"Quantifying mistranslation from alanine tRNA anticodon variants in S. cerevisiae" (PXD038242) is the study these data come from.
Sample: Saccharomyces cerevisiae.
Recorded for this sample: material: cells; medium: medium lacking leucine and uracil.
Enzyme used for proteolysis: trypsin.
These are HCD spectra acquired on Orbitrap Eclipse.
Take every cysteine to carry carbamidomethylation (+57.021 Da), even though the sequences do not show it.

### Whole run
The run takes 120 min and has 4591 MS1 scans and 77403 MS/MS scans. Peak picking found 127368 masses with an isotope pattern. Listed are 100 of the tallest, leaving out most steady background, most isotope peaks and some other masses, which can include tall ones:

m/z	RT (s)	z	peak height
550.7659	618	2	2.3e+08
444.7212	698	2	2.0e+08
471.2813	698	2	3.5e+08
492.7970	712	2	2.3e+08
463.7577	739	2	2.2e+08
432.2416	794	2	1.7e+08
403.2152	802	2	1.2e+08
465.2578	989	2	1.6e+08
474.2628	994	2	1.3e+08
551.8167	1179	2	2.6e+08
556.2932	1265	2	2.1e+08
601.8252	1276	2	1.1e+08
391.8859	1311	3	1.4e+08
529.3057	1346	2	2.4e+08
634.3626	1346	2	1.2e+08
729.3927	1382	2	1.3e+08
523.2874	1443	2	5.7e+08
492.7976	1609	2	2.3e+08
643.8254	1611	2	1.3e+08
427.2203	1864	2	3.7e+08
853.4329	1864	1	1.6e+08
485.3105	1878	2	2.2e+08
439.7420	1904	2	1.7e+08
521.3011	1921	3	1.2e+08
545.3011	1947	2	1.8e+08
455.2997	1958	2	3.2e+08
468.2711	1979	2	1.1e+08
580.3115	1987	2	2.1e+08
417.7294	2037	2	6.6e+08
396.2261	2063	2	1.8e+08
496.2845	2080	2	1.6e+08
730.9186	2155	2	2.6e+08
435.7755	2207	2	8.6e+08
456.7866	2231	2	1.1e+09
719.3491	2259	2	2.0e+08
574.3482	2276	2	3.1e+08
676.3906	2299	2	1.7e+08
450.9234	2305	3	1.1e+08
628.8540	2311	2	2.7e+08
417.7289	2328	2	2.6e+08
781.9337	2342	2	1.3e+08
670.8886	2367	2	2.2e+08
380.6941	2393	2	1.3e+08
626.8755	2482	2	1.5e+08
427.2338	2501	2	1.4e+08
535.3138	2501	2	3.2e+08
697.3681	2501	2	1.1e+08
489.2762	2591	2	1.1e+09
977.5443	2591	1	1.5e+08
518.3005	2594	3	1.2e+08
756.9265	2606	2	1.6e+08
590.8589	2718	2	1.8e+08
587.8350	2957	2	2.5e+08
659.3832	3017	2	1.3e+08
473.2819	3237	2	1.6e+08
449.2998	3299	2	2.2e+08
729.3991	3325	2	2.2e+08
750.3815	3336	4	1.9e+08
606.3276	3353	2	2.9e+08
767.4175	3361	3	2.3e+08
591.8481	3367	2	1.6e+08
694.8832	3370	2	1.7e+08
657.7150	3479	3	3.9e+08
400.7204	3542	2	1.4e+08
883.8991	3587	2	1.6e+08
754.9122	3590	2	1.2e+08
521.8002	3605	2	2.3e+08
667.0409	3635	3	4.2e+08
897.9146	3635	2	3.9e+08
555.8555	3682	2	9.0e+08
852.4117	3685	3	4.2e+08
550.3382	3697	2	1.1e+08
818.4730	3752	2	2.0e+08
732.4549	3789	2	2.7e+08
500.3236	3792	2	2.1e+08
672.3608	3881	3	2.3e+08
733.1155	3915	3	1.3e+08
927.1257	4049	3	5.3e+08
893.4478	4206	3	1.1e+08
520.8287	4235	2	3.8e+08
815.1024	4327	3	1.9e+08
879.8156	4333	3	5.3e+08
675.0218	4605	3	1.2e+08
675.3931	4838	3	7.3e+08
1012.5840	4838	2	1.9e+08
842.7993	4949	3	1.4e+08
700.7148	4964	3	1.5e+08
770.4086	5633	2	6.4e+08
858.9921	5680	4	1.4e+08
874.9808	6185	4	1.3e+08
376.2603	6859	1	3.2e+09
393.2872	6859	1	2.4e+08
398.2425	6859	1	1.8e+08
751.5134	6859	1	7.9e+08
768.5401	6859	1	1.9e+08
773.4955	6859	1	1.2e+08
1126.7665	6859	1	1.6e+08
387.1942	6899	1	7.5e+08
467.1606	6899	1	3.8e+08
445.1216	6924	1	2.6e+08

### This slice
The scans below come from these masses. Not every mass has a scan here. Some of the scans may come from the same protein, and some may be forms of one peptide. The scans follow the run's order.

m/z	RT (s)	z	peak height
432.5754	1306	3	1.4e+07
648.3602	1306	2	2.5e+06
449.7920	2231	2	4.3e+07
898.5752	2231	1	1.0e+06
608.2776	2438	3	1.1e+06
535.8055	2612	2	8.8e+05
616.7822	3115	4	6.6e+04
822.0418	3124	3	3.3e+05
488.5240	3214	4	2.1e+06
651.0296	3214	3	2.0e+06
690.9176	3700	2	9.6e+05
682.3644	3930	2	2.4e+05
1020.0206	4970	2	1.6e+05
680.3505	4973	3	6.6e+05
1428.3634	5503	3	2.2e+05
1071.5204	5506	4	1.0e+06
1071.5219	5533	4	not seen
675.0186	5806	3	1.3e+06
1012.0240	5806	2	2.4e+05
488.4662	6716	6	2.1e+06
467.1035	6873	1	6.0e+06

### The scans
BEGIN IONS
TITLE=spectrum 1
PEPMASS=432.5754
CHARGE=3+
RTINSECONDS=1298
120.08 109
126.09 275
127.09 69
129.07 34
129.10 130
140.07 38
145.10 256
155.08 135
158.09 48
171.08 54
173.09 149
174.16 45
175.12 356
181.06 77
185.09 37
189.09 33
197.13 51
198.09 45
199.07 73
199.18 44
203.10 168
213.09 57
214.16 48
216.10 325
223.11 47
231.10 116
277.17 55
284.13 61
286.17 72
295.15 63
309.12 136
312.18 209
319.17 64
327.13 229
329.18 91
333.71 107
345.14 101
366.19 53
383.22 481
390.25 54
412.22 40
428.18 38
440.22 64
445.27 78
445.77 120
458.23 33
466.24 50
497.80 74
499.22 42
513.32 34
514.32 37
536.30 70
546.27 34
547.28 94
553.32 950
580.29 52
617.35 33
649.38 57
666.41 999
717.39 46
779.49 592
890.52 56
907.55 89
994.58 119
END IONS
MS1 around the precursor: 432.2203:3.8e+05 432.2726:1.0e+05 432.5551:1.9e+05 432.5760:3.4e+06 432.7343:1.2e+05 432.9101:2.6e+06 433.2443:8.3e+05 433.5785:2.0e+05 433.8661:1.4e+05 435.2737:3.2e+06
Interpretation: ATESQIIK[Acetyl]AHR 0.99
Peak assignments:
666.41	y5
553.32	y4
779.49	y6
383.22	y3
175.12	y1
216.10	SQ internal
126.09	imm. K(ac)-NH3
145.10	a2
327.13	ESQ-H2O internal
312.18	y2
203.10	TE-CO internal
173.09	b2
155.08	b2-H2O
445.77	y7-NH3 2+
994.58	y8
231.10	TE internal
333.71	y5 2+
345.14	ESQ internal
329.18	SQI internal
907.55	y7
497.80	y8 2+
536.30	y4-NH3
295.15	y2-NH3
284.13	b3-H2O
649.38	y5-NH3
213.09	TE-H2O internal
890.52	y7-NH3
277.17	y4 2+
390.25	y6 2+
366.19	y3-NH3
158.09	y1-NH3
198.09	SQ-H2O internal
499.22	b5-H2O
458.23	ESQI internal

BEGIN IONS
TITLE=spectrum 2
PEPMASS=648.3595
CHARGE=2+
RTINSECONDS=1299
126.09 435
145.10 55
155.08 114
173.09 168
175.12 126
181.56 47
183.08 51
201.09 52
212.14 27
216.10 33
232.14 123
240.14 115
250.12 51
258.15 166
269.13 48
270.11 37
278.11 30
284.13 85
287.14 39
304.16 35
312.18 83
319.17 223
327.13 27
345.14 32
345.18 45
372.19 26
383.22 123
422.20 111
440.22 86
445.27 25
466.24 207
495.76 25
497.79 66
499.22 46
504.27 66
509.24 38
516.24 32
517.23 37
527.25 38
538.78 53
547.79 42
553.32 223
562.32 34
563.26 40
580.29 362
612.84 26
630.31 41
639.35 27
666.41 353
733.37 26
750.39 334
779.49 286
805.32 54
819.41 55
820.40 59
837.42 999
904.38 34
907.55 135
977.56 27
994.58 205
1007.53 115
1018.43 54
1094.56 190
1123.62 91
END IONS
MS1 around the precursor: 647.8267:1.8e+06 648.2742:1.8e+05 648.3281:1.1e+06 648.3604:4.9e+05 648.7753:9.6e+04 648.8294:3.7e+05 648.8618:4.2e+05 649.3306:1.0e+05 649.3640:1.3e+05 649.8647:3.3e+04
The same neutral mass as scan 1, in a different charge state and at about the same time. Recurring here: scan 1's y2, y3, y4, y5, y6, y7, y8 and y8 2+.
Interpretation: ATESQIIK[Acetyl]AHR 0.99
Peak assignments:
126.09	imm. K(ac)-NH3
666.41	y5
779.49	y6
553.32	y4
994.58	y8
173.09	b2
907.55	y7
175.12	y1
383.22	y3
155.08	b2-H2O
1123.62	y9
284.13	b3-H2O
312.18	y2
497.79	y8 2+
145.10	a2
499.22	b5-H2O
630.31	b6
517.23	b5
562.32	y9 2+
345.14	ESQ internal
639.35	precursor-H2O 2+
977.56	y8-NH3
327.13	ESQ-H2O internal
612.84	y10 2+
Probable co-eluting peptide: NYNVCEPDER [z=2] - b2 278.11, y2 304.16, y4 516.24, y6 805.32, y7 904.38, y8 1018.43

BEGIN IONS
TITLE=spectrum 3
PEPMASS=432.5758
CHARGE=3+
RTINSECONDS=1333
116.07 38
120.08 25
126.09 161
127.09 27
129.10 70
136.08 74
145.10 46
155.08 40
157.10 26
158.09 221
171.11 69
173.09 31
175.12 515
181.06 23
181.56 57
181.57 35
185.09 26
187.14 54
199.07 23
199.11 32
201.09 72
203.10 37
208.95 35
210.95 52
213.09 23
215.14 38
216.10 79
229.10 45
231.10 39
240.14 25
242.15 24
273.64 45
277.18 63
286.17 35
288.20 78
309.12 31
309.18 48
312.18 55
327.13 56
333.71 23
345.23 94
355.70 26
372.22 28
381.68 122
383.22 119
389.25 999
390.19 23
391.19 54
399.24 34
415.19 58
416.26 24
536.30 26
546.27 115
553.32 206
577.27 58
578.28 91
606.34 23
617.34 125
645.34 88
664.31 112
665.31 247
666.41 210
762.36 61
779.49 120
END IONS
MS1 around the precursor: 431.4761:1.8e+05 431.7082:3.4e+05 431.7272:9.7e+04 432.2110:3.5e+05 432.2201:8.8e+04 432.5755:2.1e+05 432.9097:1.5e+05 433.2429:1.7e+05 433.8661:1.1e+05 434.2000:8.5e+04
Same neutral mass as scan 2, in a different charge state. Recurring here: scan 2's b2, y1, y2, y3, y4, y5 and y6.
Interpretation: ATESQIIK[Acetyl]AHR 0.99
Peak assignments:
175.12	y1
158.09	y1-NH3
666.41	y5
553.32	y4
126.09	imm. K(ac)-NH3
779.49	y6
383.22	y3
312.18	y2
145.10	a2
155.08	b2-H2O
173.09	b2
536.30	y4-NH3
333.71	y5 2+

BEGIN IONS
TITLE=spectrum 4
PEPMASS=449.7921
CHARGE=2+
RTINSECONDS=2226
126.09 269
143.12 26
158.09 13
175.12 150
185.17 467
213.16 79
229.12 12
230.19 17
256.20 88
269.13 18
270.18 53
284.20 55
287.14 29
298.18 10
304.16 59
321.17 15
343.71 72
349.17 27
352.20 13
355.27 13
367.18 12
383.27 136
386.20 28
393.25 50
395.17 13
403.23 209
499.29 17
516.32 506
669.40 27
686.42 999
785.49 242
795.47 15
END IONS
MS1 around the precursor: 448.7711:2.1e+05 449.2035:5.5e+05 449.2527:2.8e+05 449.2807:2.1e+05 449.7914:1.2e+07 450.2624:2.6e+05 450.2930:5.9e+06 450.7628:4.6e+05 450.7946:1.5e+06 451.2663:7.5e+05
Interpretation: LVK[Acetyl]LVER 0.98
Peak assignments:
686.42	y5
516.32	y4
185.17	a2
126.09	imm. K(ac)-NH3
785.49	y6
403.23	y3
175.12	y1
383.27	b3
256.20	K[Acetyl]L-CO internal
213.16	b2
343.71	y5 2+
304.16	y2
284.20	K[Acetyl]L internal
270.18	VK[Acetyl] internal
393.25	y6 2+
287.14	y2-NH3
386.20	y3-NH3
669.40	y5-NH3
143.12	imm. K(ac)
499.29	y4-NH3
355.27	a3
158.09	y1-NH3
229.12	VE internal

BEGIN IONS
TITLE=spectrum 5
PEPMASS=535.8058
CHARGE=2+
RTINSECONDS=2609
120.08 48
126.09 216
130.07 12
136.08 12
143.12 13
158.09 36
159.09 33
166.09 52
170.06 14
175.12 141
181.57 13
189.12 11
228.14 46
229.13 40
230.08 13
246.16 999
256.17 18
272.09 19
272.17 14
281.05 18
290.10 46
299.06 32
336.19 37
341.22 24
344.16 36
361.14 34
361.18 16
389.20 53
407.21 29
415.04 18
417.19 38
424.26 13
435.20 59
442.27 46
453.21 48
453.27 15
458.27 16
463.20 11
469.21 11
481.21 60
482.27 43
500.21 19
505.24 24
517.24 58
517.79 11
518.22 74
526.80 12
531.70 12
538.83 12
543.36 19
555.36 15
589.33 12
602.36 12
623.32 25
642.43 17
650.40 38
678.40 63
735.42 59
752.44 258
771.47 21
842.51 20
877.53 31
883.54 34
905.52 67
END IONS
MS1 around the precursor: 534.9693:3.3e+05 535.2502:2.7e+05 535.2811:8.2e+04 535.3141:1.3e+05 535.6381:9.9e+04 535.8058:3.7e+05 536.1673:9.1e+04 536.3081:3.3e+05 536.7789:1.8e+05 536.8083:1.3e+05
Interpretation: RPVEPVGK[Acetyl]F 0.50
Peak assignments:
126.09	imm. K(ac)-NH3
905.52	b8
678.40	b6
735.42	b7
166.09	y1
120.08	imm. F
482.27	b4
650.40	a6
336.19	y2
877.53	a8
453.27	b8 2+
143.12	imm. K(ac)
589.33	y5
526.80	precursor-H2O 2+

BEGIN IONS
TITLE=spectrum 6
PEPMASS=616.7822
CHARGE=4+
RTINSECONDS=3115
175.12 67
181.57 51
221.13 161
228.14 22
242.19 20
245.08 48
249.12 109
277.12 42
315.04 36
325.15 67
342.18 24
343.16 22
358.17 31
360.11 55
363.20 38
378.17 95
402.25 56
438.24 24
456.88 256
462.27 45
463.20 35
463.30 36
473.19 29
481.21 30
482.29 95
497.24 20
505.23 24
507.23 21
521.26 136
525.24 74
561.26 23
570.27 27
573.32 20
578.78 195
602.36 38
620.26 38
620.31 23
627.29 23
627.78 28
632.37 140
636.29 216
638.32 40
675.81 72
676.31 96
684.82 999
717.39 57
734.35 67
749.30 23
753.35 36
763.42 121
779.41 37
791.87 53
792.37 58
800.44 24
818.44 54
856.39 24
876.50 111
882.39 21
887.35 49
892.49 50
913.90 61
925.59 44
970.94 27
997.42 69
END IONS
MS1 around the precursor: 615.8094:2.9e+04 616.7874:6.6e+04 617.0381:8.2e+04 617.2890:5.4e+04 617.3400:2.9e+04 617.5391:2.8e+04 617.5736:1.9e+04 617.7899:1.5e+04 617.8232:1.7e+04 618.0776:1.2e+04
Interpretation: TFEFLDEDVPDDSSNRDHK[Acetyl]R 0.99
Peak assignments:
684.82	y11 2+
456.88	y11 3+
636.29	y10 2+
578.78	y9 2+
221.13	a2
521.26	y8 2+
249.12	b2
676.31	y11-NH3 2+
378.17	b3
482.29	y3
525.24	b4
675.81	y11-H2O 2+
997.42	b8
734.35	y12 2+
175.12	y1
913.90	y15 2+
792.37	y13 2+ isotope
360.11	DED internal
791.87	y13 2+
245.08	DE internal
277.12	FE internal
638.32	b5
753.35	b6
473.19	LDED internal
627.78	y10-NH3 2+
570.27	y9-NH3 2+
505.23	EFLD internal
856.39	y14 2+
620.31	b5-H2O
627.29	y10-H2O 2+
507.23	b4-H2O
882.39	b7
497.24	a4

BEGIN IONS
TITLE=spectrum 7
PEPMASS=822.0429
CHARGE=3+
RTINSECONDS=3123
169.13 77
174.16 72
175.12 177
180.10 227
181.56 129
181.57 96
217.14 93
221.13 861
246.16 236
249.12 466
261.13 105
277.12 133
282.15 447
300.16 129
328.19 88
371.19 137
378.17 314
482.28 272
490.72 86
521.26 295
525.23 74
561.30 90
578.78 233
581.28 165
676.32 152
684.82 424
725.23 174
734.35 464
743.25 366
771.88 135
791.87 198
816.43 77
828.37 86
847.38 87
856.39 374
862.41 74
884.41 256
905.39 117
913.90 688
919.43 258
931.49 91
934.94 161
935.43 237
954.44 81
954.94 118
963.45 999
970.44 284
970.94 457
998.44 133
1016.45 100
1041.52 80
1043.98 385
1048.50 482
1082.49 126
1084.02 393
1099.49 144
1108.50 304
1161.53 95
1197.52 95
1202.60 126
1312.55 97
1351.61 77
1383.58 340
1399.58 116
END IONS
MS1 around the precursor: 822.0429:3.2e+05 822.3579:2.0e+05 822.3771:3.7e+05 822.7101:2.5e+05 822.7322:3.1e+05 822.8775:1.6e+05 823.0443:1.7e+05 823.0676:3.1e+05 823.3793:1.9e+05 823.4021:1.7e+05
Same neutral mass as scan 6, in a different charge state and at about the same time. Recurring here: scan 6's y3, y8 2+, y9 2+, y11 2+, y12 2+, y13 2+, y14 2+ and y15 2+.
Interpretation: TFEFLDEDVPDDSSNRDHK[Acetyl]R 0.99
Peak assignments:
221.13	a2
913.90	y15 2+
249.12	b2
734.35	y12 2+
970.94	y16 2+ isotope
684.82	y11 2+
1043.98	y17 2+
856.39	y14 2+
378.17	b3
1108.50	y18 2+
521.26	y8 2+
970.44	y16 2+
482.28	y3
578.78	y9 2+
791.87	y13 2+
175.12	y1
1099.49	y18-H2O 2+
277.12	FE internal
905.39	y15-NH3 2+
847.38	y14-H2O 2+
1041.52	y8
1351.61	y11-NH3
525.23	b4

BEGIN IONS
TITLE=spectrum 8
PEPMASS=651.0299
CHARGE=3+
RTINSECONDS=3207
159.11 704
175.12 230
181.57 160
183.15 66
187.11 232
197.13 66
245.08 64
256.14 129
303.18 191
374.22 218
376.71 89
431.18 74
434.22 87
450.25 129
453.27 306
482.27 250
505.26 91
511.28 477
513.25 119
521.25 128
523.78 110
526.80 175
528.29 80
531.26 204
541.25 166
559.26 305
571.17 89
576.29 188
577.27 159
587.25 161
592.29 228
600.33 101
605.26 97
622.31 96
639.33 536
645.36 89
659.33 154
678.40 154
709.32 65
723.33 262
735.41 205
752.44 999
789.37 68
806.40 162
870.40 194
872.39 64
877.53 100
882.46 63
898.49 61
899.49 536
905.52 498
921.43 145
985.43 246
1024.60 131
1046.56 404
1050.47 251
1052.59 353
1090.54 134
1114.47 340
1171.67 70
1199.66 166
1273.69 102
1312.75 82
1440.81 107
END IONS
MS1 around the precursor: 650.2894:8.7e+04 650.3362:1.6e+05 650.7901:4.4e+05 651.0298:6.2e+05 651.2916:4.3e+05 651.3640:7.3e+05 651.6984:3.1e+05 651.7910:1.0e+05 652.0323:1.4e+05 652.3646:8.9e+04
Interpretation: RPVEPVGK[Acetyl]FFLQHAQR 0.99
Peak assignments:
639.33	y5
899.49	y7
905.52	b8
511.28	y4
1046.56	y8
1052.59	b9
453.27	b8 2+
482.27	b4
175.12	y1
374.22	y3
735.41	b7
303.18	y2
526.80	b9 2+
1199.66	b10
678.40	b6
1024.60	a9
256.14	y4 2+
450.25	y7 2+
523.78	y8 2+
1440.81	b12
1273.69	y10
600.33	b10 2+
877.53	a8
622.31	y5-NH3
376.71	y6 2+
645.36	precursor-NH3 3+
1312.75	b11
1171.67	a10
197.13	PV internal
882.46	y7-NH3

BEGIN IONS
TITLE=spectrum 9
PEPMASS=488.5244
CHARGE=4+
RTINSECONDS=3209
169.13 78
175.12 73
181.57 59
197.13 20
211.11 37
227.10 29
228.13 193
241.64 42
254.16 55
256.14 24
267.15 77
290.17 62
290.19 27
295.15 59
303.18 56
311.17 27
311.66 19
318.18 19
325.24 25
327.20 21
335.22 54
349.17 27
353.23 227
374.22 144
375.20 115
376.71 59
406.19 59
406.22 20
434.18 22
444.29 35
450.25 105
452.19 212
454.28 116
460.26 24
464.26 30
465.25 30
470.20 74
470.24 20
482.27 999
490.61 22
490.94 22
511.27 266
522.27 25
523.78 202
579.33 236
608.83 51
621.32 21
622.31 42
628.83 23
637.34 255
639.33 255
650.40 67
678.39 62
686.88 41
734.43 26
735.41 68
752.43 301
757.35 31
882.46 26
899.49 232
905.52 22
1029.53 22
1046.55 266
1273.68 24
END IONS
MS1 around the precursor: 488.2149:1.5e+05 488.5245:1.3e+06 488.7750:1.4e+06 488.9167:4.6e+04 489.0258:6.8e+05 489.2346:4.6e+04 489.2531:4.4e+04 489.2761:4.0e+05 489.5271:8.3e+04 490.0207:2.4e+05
The same neutral mass as scan 8, in a different charge state and at about the same time. Shared peaks include scan 8's y4 2+, y5, y6 2+, y7, y7 2+, y8, y8 2+ and y10.
Interpretation: RPVEPVGK[Acetyl]FFLQHAQR 0.99
Peak assignments:
482.27	b4
1046.55	y8
511.27	y4
639.33	y5
637.34	y10 2+
579.33	b5
899.49	y7
353.23	b3
523.78	y8 2+
228.13	GK[Acetyl] internal
374.22	y3
454.28	a4
375.20	GK[Acetyl]F internal
450.25	y7 2+
169.13	PV-CO internal
267.15	FF-CO internal
175.12	y1
735.41	b7
650.40	a6
678.39	b6
290.17	b5 2+
295.15	FF internal
376.71	y6 2+
303.18	y2
254.16	b2
335.22	b3-H2O
608.83	y9 2+
241.64	b4 2+
622.31	y5-NH3
686.88	y11 2+
465.25	b4-NH3
464.26	b4-H2O
227.10	EP internal
290.19	K[Acetyl]F-CO internal
882.46	y7-NH3
522.27	GK[Acetyl]FF internal
325.24	a3
1273.68	y10
256.14	y4 2+
628.83	y10-NH3 2+
490.94	y12 3+ isotope
1029.53	y8-NH3
905.52	b8
490.61	y12 3+
327.20	VGK[Acetyl] internal
197.13	PV internal
406.22	y9 3+
318.18	K[Acetyl]F internal
311.66	y5-NH3 2+

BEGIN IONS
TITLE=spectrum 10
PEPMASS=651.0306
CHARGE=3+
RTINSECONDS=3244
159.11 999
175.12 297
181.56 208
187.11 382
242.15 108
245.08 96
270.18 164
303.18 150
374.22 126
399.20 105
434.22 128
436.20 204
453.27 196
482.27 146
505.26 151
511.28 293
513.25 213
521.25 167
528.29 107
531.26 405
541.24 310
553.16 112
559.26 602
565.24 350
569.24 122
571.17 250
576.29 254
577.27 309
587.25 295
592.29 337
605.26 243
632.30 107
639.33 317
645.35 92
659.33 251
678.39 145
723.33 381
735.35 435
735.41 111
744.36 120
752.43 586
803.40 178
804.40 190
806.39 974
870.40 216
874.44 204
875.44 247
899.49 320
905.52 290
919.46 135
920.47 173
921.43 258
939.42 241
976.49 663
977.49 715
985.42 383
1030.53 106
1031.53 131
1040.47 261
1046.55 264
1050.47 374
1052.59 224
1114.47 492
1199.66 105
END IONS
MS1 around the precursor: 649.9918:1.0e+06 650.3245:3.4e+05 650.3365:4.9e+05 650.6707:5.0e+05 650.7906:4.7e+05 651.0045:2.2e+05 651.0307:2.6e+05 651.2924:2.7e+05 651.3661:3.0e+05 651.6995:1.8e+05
Same neutral mass as scan 9, in a different charge state. The peaks in common include scan 9's b8, y1, y2, y3, y4, y5, y7 and y8.
Interpretation: RPVEPVGK[Acetyl]FFLQHAQR 0.99
Peak assignments:
899.49	y7
639.33	y5
175.12	y1
511.28	y4
905.52	b8
1046.55	y8
1052.59	b9
453.27	b8 2+
303.18	y2
482.27	b4
678.39	b6
374.22	y3
735.41	b7
1199.66	b10
645.35	precursor-NH3 3+

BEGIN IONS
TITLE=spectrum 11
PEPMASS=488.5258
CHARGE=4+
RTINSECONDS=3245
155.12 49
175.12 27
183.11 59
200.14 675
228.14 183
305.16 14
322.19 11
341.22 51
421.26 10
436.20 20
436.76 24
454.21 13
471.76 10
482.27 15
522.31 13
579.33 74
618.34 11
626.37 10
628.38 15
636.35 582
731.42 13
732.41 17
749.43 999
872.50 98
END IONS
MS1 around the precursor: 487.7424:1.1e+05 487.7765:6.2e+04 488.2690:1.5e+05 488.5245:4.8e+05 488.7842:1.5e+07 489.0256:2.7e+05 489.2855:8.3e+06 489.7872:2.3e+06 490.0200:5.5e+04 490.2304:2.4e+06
Interpretation: no reliable match

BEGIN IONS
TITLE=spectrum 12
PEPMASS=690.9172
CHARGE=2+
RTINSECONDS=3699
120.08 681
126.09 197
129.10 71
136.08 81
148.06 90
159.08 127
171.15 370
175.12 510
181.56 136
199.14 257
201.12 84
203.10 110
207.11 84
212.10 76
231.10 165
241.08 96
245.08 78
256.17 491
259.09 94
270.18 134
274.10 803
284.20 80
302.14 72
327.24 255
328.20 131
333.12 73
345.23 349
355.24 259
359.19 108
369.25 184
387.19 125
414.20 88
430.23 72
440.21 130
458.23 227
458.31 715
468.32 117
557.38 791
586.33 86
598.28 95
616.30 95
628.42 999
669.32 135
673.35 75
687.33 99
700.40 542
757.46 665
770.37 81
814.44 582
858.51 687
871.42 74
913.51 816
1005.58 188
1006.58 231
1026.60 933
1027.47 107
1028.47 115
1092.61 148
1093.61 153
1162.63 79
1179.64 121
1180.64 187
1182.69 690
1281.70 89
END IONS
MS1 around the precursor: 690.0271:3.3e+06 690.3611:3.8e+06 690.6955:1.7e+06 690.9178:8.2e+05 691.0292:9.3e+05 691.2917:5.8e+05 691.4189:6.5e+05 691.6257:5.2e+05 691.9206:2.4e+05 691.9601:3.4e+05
Interpretation: VVGVIVNPVSIER 0.99
Peak assignments:
1026.60	y9
913.51	y8
1182.69	y11
814.44	y7
700.40	y6
175.12	y1
256.17	b3
171.15	a2
355.24	b4
199.14	b2
327.24	a4
369.25	VGVI internal
270.18	GVI internal
468.32	b5

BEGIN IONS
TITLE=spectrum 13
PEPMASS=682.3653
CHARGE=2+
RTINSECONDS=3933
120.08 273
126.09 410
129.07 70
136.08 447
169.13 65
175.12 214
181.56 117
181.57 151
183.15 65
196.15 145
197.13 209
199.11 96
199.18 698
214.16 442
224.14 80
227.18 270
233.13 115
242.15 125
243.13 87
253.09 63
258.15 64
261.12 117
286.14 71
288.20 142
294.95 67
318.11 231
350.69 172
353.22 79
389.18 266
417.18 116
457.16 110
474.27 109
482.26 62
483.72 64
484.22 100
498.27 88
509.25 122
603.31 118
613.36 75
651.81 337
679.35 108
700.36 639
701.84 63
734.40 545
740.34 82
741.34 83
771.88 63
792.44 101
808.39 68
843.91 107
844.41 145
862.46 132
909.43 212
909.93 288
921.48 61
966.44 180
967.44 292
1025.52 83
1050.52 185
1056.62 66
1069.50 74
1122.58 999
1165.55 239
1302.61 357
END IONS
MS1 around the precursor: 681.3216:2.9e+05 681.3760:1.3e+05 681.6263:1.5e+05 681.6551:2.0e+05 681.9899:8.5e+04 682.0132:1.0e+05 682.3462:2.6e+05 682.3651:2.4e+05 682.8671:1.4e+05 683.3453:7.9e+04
Interpretation: QIPYQPWYLR 0.99
Peak assignments:
1122.58	y8
734.40	y5
136.08	imm. Y
214.16	a2
389.18	PYQ internal
175.12	y1
288.20	y2
862.46	y6
242.15	b2
1025.52	y7
224.14	b2-H2O

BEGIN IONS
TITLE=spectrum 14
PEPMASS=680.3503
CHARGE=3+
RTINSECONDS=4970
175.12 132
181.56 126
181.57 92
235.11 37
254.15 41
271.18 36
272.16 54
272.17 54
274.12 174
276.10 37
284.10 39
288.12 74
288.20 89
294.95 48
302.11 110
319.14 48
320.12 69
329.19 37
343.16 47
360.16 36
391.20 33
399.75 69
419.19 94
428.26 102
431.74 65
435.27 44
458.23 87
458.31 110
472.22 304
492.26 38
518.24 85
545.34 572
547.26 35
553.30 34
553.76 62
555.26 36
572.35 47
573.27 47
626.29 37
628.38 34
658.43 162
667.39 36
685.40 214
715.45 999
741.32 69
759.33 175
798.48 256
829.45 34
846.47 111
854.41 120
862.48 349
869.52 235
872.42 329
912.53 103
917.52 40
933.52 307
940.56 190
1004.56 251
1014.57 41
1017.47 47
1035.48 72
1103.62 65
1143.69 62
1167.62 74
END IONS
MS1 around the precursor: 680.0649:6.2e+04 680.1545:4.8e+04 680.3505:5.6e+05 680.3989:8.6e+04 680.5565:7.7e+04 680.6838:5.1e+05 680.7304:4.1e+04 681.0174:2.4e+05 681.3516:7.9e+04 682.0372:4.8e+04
Interpretation: DWK[Acetyl]TADLYAAM[Oxidation]GLSK[Acetyl]LR 0.90
Peak assignments:
715.45	y6
545.34	y4
862.48	y7
872.42	b7
933.52	y8
472.22	b3
798.48	y7-CH4SO
1004.56	y9
869.52	y8-CH4SO
940.56	y9-CH4SO
759.33	b6
274.12	a2
658.43	y5
175.12	y1
854.41	b7-H2O
458.31	y3
302.11	b2
288.20	y2
458.23	K[Acetyl]TAD internal
518.24	b8 2+
288.12	TAD internal
1167.62	y10
1035.48	b8
741.32	b6-H2O
399.75	y7-CH4SO 2+
1103.62	y10-CH4SO
431.74	y7 2+
553.76	b9 2+
272.16	K[Acetyl]T internal
573.27	b4
1017.47	b8-H2O
254.15	K[Acetyl]T-H2O internal
284.10	b2-H2O
276.10	AM[Oxidation]G internal
235.11	YA internal
626.29	b5-H2O
555.26	b4-H2O
271.18	y2-NH3

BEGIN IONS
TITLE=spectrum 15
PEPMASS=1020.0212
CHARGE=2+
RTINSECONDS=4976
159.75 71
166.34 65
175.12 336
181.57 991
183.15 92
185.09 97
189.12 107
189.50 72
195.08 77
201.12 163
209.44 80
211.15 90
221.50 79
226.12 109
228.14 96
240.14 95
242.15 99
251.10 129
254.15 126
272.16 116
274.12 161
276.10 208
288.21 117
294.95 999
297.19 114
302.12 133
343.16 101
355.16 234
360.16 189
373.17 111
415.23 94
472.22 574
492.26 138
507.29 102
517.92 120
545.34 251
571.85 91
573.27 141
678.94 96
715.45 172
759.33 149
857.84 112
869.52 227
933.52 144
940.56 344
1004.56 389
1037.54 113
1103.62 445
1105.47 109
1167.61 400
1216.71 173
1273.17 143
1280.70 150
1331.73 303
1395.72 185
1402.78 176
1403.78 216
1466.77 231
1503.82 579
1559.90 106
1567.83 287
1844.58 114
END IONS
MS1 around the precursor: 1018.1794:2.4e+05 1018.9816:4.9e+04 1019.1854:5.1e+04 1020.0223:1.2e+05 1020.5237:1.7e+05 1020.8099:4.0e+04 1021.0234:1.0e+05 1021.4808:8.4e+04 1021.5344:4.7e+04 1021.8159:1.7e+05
Same neutral mass as scan 14, at another charge and at about the same time. The peaks in common include that scan's b6, y1, y2, y4, y6, y8, y9 and y10.
Interpretation: DWK[Acetyl]TADLYAAM[Oxidation]GLSK[Acetyl]LR 0.90
Peak assignments:
1503.82	y14-CH4SO
472.22	b3
1103.62	y10-CH4SO
1167.61	y10
1004.56	y9
940.56	y9-CH4SO
175.12	y1
1331.73	y12-CH4SO
1567.83	y14
545.34	y4
1466.77	y13
869.52	y8-CH4SO
1403.78	y13-CH4SO isotope
276.10	AM[Oxidation]G internal
1395.72	y12
1402.78	y13-CH4SO
1216.71	y11-CH4SO
715.45	y6
274.12	a2
1280.70	y11
759.33	b6
933.52	y8
573.27	b4
302.12	b2
288.21	y2

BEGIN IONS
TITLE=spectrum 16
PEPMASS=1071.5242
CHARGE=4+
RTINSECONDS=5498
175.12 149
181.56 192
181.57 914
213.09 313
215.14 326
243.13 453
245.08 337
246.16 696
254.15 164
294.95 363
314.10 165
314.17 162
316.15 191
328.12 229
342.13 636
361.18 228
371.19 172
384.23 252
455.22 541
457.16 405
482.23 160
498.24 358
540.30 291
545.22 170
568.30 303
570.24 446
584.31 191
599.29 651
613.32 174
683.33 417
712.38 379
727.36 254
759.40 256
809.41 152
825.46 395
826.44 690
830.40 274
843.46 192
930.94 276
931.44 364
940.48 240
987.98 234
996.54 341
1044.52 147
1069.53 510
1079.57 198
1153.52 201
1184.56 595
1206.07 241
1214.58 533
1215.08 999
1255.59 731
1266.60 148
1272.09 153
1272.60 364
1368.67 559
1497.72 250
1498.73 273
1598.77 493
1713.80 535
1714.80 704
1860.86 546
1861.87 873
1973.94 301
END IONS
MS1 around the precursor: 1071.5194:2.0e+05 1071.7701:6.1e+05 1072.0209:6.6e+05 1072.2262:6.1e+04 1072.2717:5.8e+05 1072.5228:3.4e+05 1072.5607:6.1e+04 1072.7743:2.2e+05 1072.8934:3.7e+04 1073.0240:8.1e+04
Interpretation: IEAEK[Acetyl]NVK[Acetyl]TVDESNVDPDELLFDTELADEDLLTHDAR 0.90
Peak assignments:
1215.08	y21 2+ isotope
1861.87	y16 isotope
1255.59	y11
1714.80	y15 isotope
246.16	y2
826.44	b7
599.29	y5
342.13	PDE internal
1184.56	y10
1368.67	y12
1860.86	y16
455.22	PDEL internal
1713.80	y15
1214.58	y21 2+
1069.53	y9
1598.77	y14
243.13	b2
457.16	DPDE internal
825.46	y7
712.38	y6
1272.60	y22 2+ isotope
931.44	y16 2+ isotope
498.24	y4
996.54	b8
245.08	DE internal
215.14	a2
213.09	DP internal
568.30	PDELL internal
1973.94	y17
930.94	y16 2+
1498.73	y13 isotope
727.36	b6
384.23	K[Acetyl]NV internal
1497.72	y13
1206.07	y21-NH3 2+
940.48	y8
328.12	DPD internal
361.18	y3
1079.57	b9-H2O
316.15	TVD internal
613.32	b5
371.19	AEK[Acetyl] internal
314.17	b3
1272.09	y22 2+
809.41	b7-NH3
175.12	y1

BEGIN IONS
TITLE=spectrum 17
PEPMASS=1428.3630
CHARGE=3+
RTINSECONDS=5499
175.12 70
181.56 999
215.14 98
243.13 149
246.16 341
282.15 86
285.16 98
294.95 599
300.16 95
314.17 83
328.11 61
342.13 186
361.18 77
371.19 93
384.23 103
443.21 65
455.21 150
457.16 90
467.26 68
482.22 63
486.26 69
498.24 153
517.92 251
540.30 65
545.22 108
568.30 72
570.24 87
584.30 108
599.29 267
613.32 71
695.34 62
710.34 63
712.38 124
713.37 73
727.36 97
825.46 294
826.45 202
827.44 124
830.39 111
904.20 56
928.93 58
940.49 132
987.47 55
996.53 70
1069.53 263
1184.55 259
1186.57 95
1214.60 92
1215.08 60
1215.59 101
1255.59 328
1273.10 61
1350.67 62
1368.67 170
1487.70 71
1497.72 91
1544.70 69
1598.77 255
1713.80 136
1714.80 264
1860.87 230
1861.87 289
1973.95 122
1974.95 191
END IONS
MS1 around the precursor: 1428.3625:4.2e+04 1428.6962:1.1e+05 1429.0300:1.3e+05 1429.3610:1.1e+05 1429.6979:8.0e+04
The same neutral mass as scan 16, at another charge and at about the same time. Shared peaks include scan 16's y10, y11, y12, y13, y14, y15, y16 and y17.
Interpretation: IEAEK[Acetyl]NVK[Acetyl]TVDESNVDPDELLFDTELADEDLLTHDAR 0.90
Peak assignments:
246.16	y2
1255.59	y11
825.46	y7
1861.87	y16 isotope
599.29	y5
1714.80	y15 isotope
1069.53	y9
1184.55	y10
1598.77	y14
1860.87	y16
1974.95	y17 isotope
342.13	PDE internal
1368.67	y12
498.24	y4
455.21	PDEL internal
243.13	b2
1713.80	y15
940.49	y8
712.38	y6
1973.95	y17
384.23	K[Acetyl]NV internal
285.16	K[Acetyl]N internal
215.14	a2
727.36	b6
300.16	EK[Acetyl] internal
371.19	AEK[Acetyl] internal
1497.72	y13
457.16	DPDE internal
282.15	EK[Acetyl]-H2O internal
314.17	b3
361.18	y3
568.30	PDELL internal
613.32	b5
175.12	y1
996.53	b8
486.26	K[Acetyl]TVD internal
443.21	b4
710.34	b6-NH3
1350.67	y12-H2O
328.11	DPD internal
987.47	y17 2+

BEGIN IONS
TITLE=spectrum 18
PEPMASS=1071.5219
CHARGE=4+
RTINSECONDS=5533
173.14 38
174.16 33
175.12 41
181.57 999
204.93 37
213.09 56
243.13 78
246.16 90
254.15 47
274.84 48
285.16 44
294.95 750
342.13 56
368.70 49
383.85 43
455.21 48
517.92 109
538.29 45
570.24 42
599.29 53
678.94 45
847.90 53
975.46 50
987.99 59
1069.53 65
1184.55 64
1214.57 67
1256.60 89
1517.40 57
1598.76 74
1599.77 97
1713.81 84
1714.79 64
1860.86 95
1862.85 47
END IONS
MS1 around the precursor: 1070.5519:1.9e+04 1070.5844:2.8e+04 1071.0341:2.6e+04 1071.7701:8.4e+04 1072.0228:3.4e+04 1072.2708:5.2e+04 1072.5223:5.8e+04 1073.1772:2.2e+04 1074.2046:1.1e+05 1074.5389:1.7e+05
Interpretation: IEAEK[Acetyl]NVK[Acetyl]TVDESNVDPDELLFDTELADEDLLTHDAR 0.30
Peak assignments:
1599.77	y14 isotope
1860.86	y16
246.16	y2
1713.81	y15
243.13	b2
1598.76	y14
1214.57	y21 2+
1069.53	y9
1184.55	y10
599.29	y5
175.12	y1

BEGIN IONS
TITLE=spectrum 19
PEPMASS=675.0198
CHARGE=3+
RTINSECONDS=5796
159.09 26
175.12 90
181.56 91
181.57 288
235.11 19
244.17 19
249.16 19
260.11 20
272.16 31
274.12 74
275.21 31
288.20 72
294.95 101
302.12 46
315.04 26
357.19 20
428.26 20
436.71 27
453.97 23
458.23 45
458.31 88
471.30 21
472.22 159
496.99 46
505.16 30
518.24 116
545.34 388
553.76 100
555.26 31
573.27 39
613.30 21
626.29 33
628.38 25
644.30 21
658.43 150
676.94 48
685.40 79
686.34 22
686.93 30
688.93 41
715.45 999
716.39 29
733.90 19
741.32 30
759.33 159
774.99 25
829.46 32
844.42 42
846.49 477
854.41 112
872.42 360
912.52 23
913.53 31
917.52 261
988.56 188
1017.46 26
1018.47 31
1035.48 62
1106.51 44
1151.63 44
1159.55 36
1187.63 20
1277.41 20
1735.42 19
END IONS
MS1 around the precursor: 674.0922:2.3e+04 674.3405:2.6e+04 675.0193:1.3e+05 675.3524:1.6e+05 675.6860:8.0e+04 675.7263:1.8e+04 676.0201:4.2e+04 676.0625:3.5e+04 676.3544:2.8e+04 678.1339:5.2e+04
Relative to scan 15, this peptide measures about 15.99 Da lighter. Recurring here: scan 15's b2, b3, b4, b6, y1, y2, y4 and y6. Shifted by that mass: scan 15's y8 to 917.52, y9 to 988.56, y10 to 1151.63.
Interpretation: DWK[Acetyl]TADLYAAMGLSK[Acetyl]LR 0.90
Peak assignments:
715.45	y6
846.49	y7
545.34	y4
872.42	b7
917.52	y8
988.56	y9
759.33	b6
472.22	b3
658.43	y5
518.24	b8 2+
854.41	b7-H2O
553.76	b9 2+
175.12	y1
458.31	y3
274.12	a2
288.20	y2
1035.48	b8
302.12	b2
458.23	K[Acetyl]TAD internal
1106.51	b9
1151.63	y10
844.42	a7
573.27	b4
1159.55	b10-H2O
626.29	b5-H2O
829.46	y7-NH3
555.26	b4-H2O
272.16	K[Acetyl]T internal
1018.47	b8-H2O isotope
741.32	b6-H2O
436.71	b7 2+
1017.46	b8-H2O
159.09	imm. W
644.30	b5
260.11	AMG internal
357.19	WK[Acetyl] internal
235.11	YA internal
244.17	K[Acetyl]T-CO internal

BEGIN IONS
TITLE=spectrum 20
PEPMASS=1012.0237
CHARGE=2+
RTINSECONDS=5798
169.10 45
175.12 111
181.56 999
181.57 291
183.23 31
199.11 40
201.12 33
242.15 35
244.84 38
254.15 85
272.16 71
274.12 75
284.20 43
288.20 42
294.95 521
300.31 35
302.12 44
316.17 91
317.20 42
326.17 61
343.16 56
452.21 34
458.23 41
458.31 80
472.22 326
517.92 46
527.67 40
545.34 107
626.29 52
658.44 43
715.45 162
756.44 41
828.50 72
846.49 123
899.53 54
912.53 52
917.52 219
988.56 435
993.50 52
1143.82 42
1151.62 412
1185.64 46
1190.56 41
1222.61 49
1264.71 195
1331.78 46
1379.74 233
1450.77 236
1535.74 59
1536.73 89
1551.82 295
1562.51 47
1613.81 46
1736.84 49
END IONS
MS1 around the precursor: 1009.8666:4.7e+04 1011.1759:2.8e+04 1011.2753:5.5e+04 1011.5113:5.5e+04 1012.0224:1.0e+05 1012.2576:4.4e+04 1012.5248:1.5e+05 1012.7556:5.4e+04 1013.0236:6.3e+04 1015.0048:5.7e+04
The same neutral mass as scan 19, in a different charge state and at about the same time. The peaks in common include that scan's y2, y3, y4, y6, y7, y8, y9 and y10.
Interpretation: DWK[Acetyl]TADLYAAMGLSK[Acetyl]LR 0.90
Peak assignments:
988.56	y9
1151.62	y10
472.22	b3
1551.82	y14
1450.77	y13
1379.74	y12
917.52	y8
1264.71	y11
715.45	y6
846.49	y7
175.12	y1
545.34	y4
254.15	K[Acetyl]T-H2O internal
458.31	y3
274.12	a2
272.16	K[Acetyl]T internal
626.29	b5-H2O
302.12	b2
284.20	K[Acetyl]L internal
288.20	y2
201.12	LS internal

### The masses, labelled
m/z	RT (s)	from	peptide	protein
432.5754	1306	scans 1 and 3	ATESQIIK[Acetyl]AHR	ZUO1
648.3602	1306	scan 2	ATESQIIK[Acetyl]AHR	ZUO1
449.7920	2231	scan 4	LVK[Acetyl]LVER	ZUO1
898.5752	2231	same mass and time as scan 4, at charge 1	LVK[Acetyl]LVER	ZUO1
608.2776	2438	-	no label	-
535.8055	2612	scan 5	RPVEPVGK[Acetyl]F (uncertain)	ZUO1, if the peptide is right
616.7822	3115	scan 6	TFEFLDEDVPDDSSNRDHK[Acetyl]R	ZUO1
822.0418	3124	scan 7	TFEFLDEDVPDDSSNRDHK[Acetyl]R	ZUO1
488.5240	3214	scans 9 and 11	RPVEPVGK[Acetyl]FFLQHAQR	ZUO1
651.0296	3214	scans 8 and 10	RPVEPVGK[Acetyl]FFLQHAQR	ZUO1
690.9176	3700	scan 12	VVGVIVNPVSIER	TMN2
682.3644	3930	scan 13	QIPYQPWYLR	TMN2
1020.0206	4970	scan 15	DWK[Acetyl]TADLYAAM[Oxidation]GLSK[Acetyl]LR	ZUO1
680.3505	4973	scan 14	DWK[Acetyl]TADLYAAM[Oxidation]GLSK[Acetyl]LR	ZUO1
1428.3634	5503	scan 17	IEAEK[Acetyl]NVK[Acetyl]TVDESNVDPDELLFDTELADEDLLTHDAR	ZUO1
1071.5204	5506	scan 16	IEAEK[Acetyl]NVK[Acetyl]TVDESNVDPDELLFDTELADEDLLTHDAR	ZUO1
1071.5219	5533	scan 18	IEAEK[Acetyl]NVK[Acetyl]TVDESNVDPDELLFDTELADEDLLTHDAR (only a guess)	ZUO1, if the peptide is right
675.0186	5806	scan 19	DWK[Acetyl]TADLYAAMGLSK[Acetyl]LR	ZUO1
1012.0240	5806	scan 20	DWK[Acetyl]TADLYAAMGLSK[Acetyl]LR	ZUO1
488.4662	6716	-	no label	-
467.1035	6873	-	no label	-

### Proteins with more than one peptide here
- Scans 1, 2, 3, 4, 6, 7, 8, 9, 10, 14, 15, 16, 17, 19 and 20: 6 peptides of Zuotin (ZUO1, P32527). These scans cover residues 27-42, 55-108, 111-121, 232-251 and 272-278 of its 433 residues. Scans 5 and 18 may belong here too.
- Scans 12 and 13: 2 peptides of Transmembrane 9 superfamily member 2 (TMN2, Q04562). These scans cover residues 243-255 and 520-529 of its 672 residues.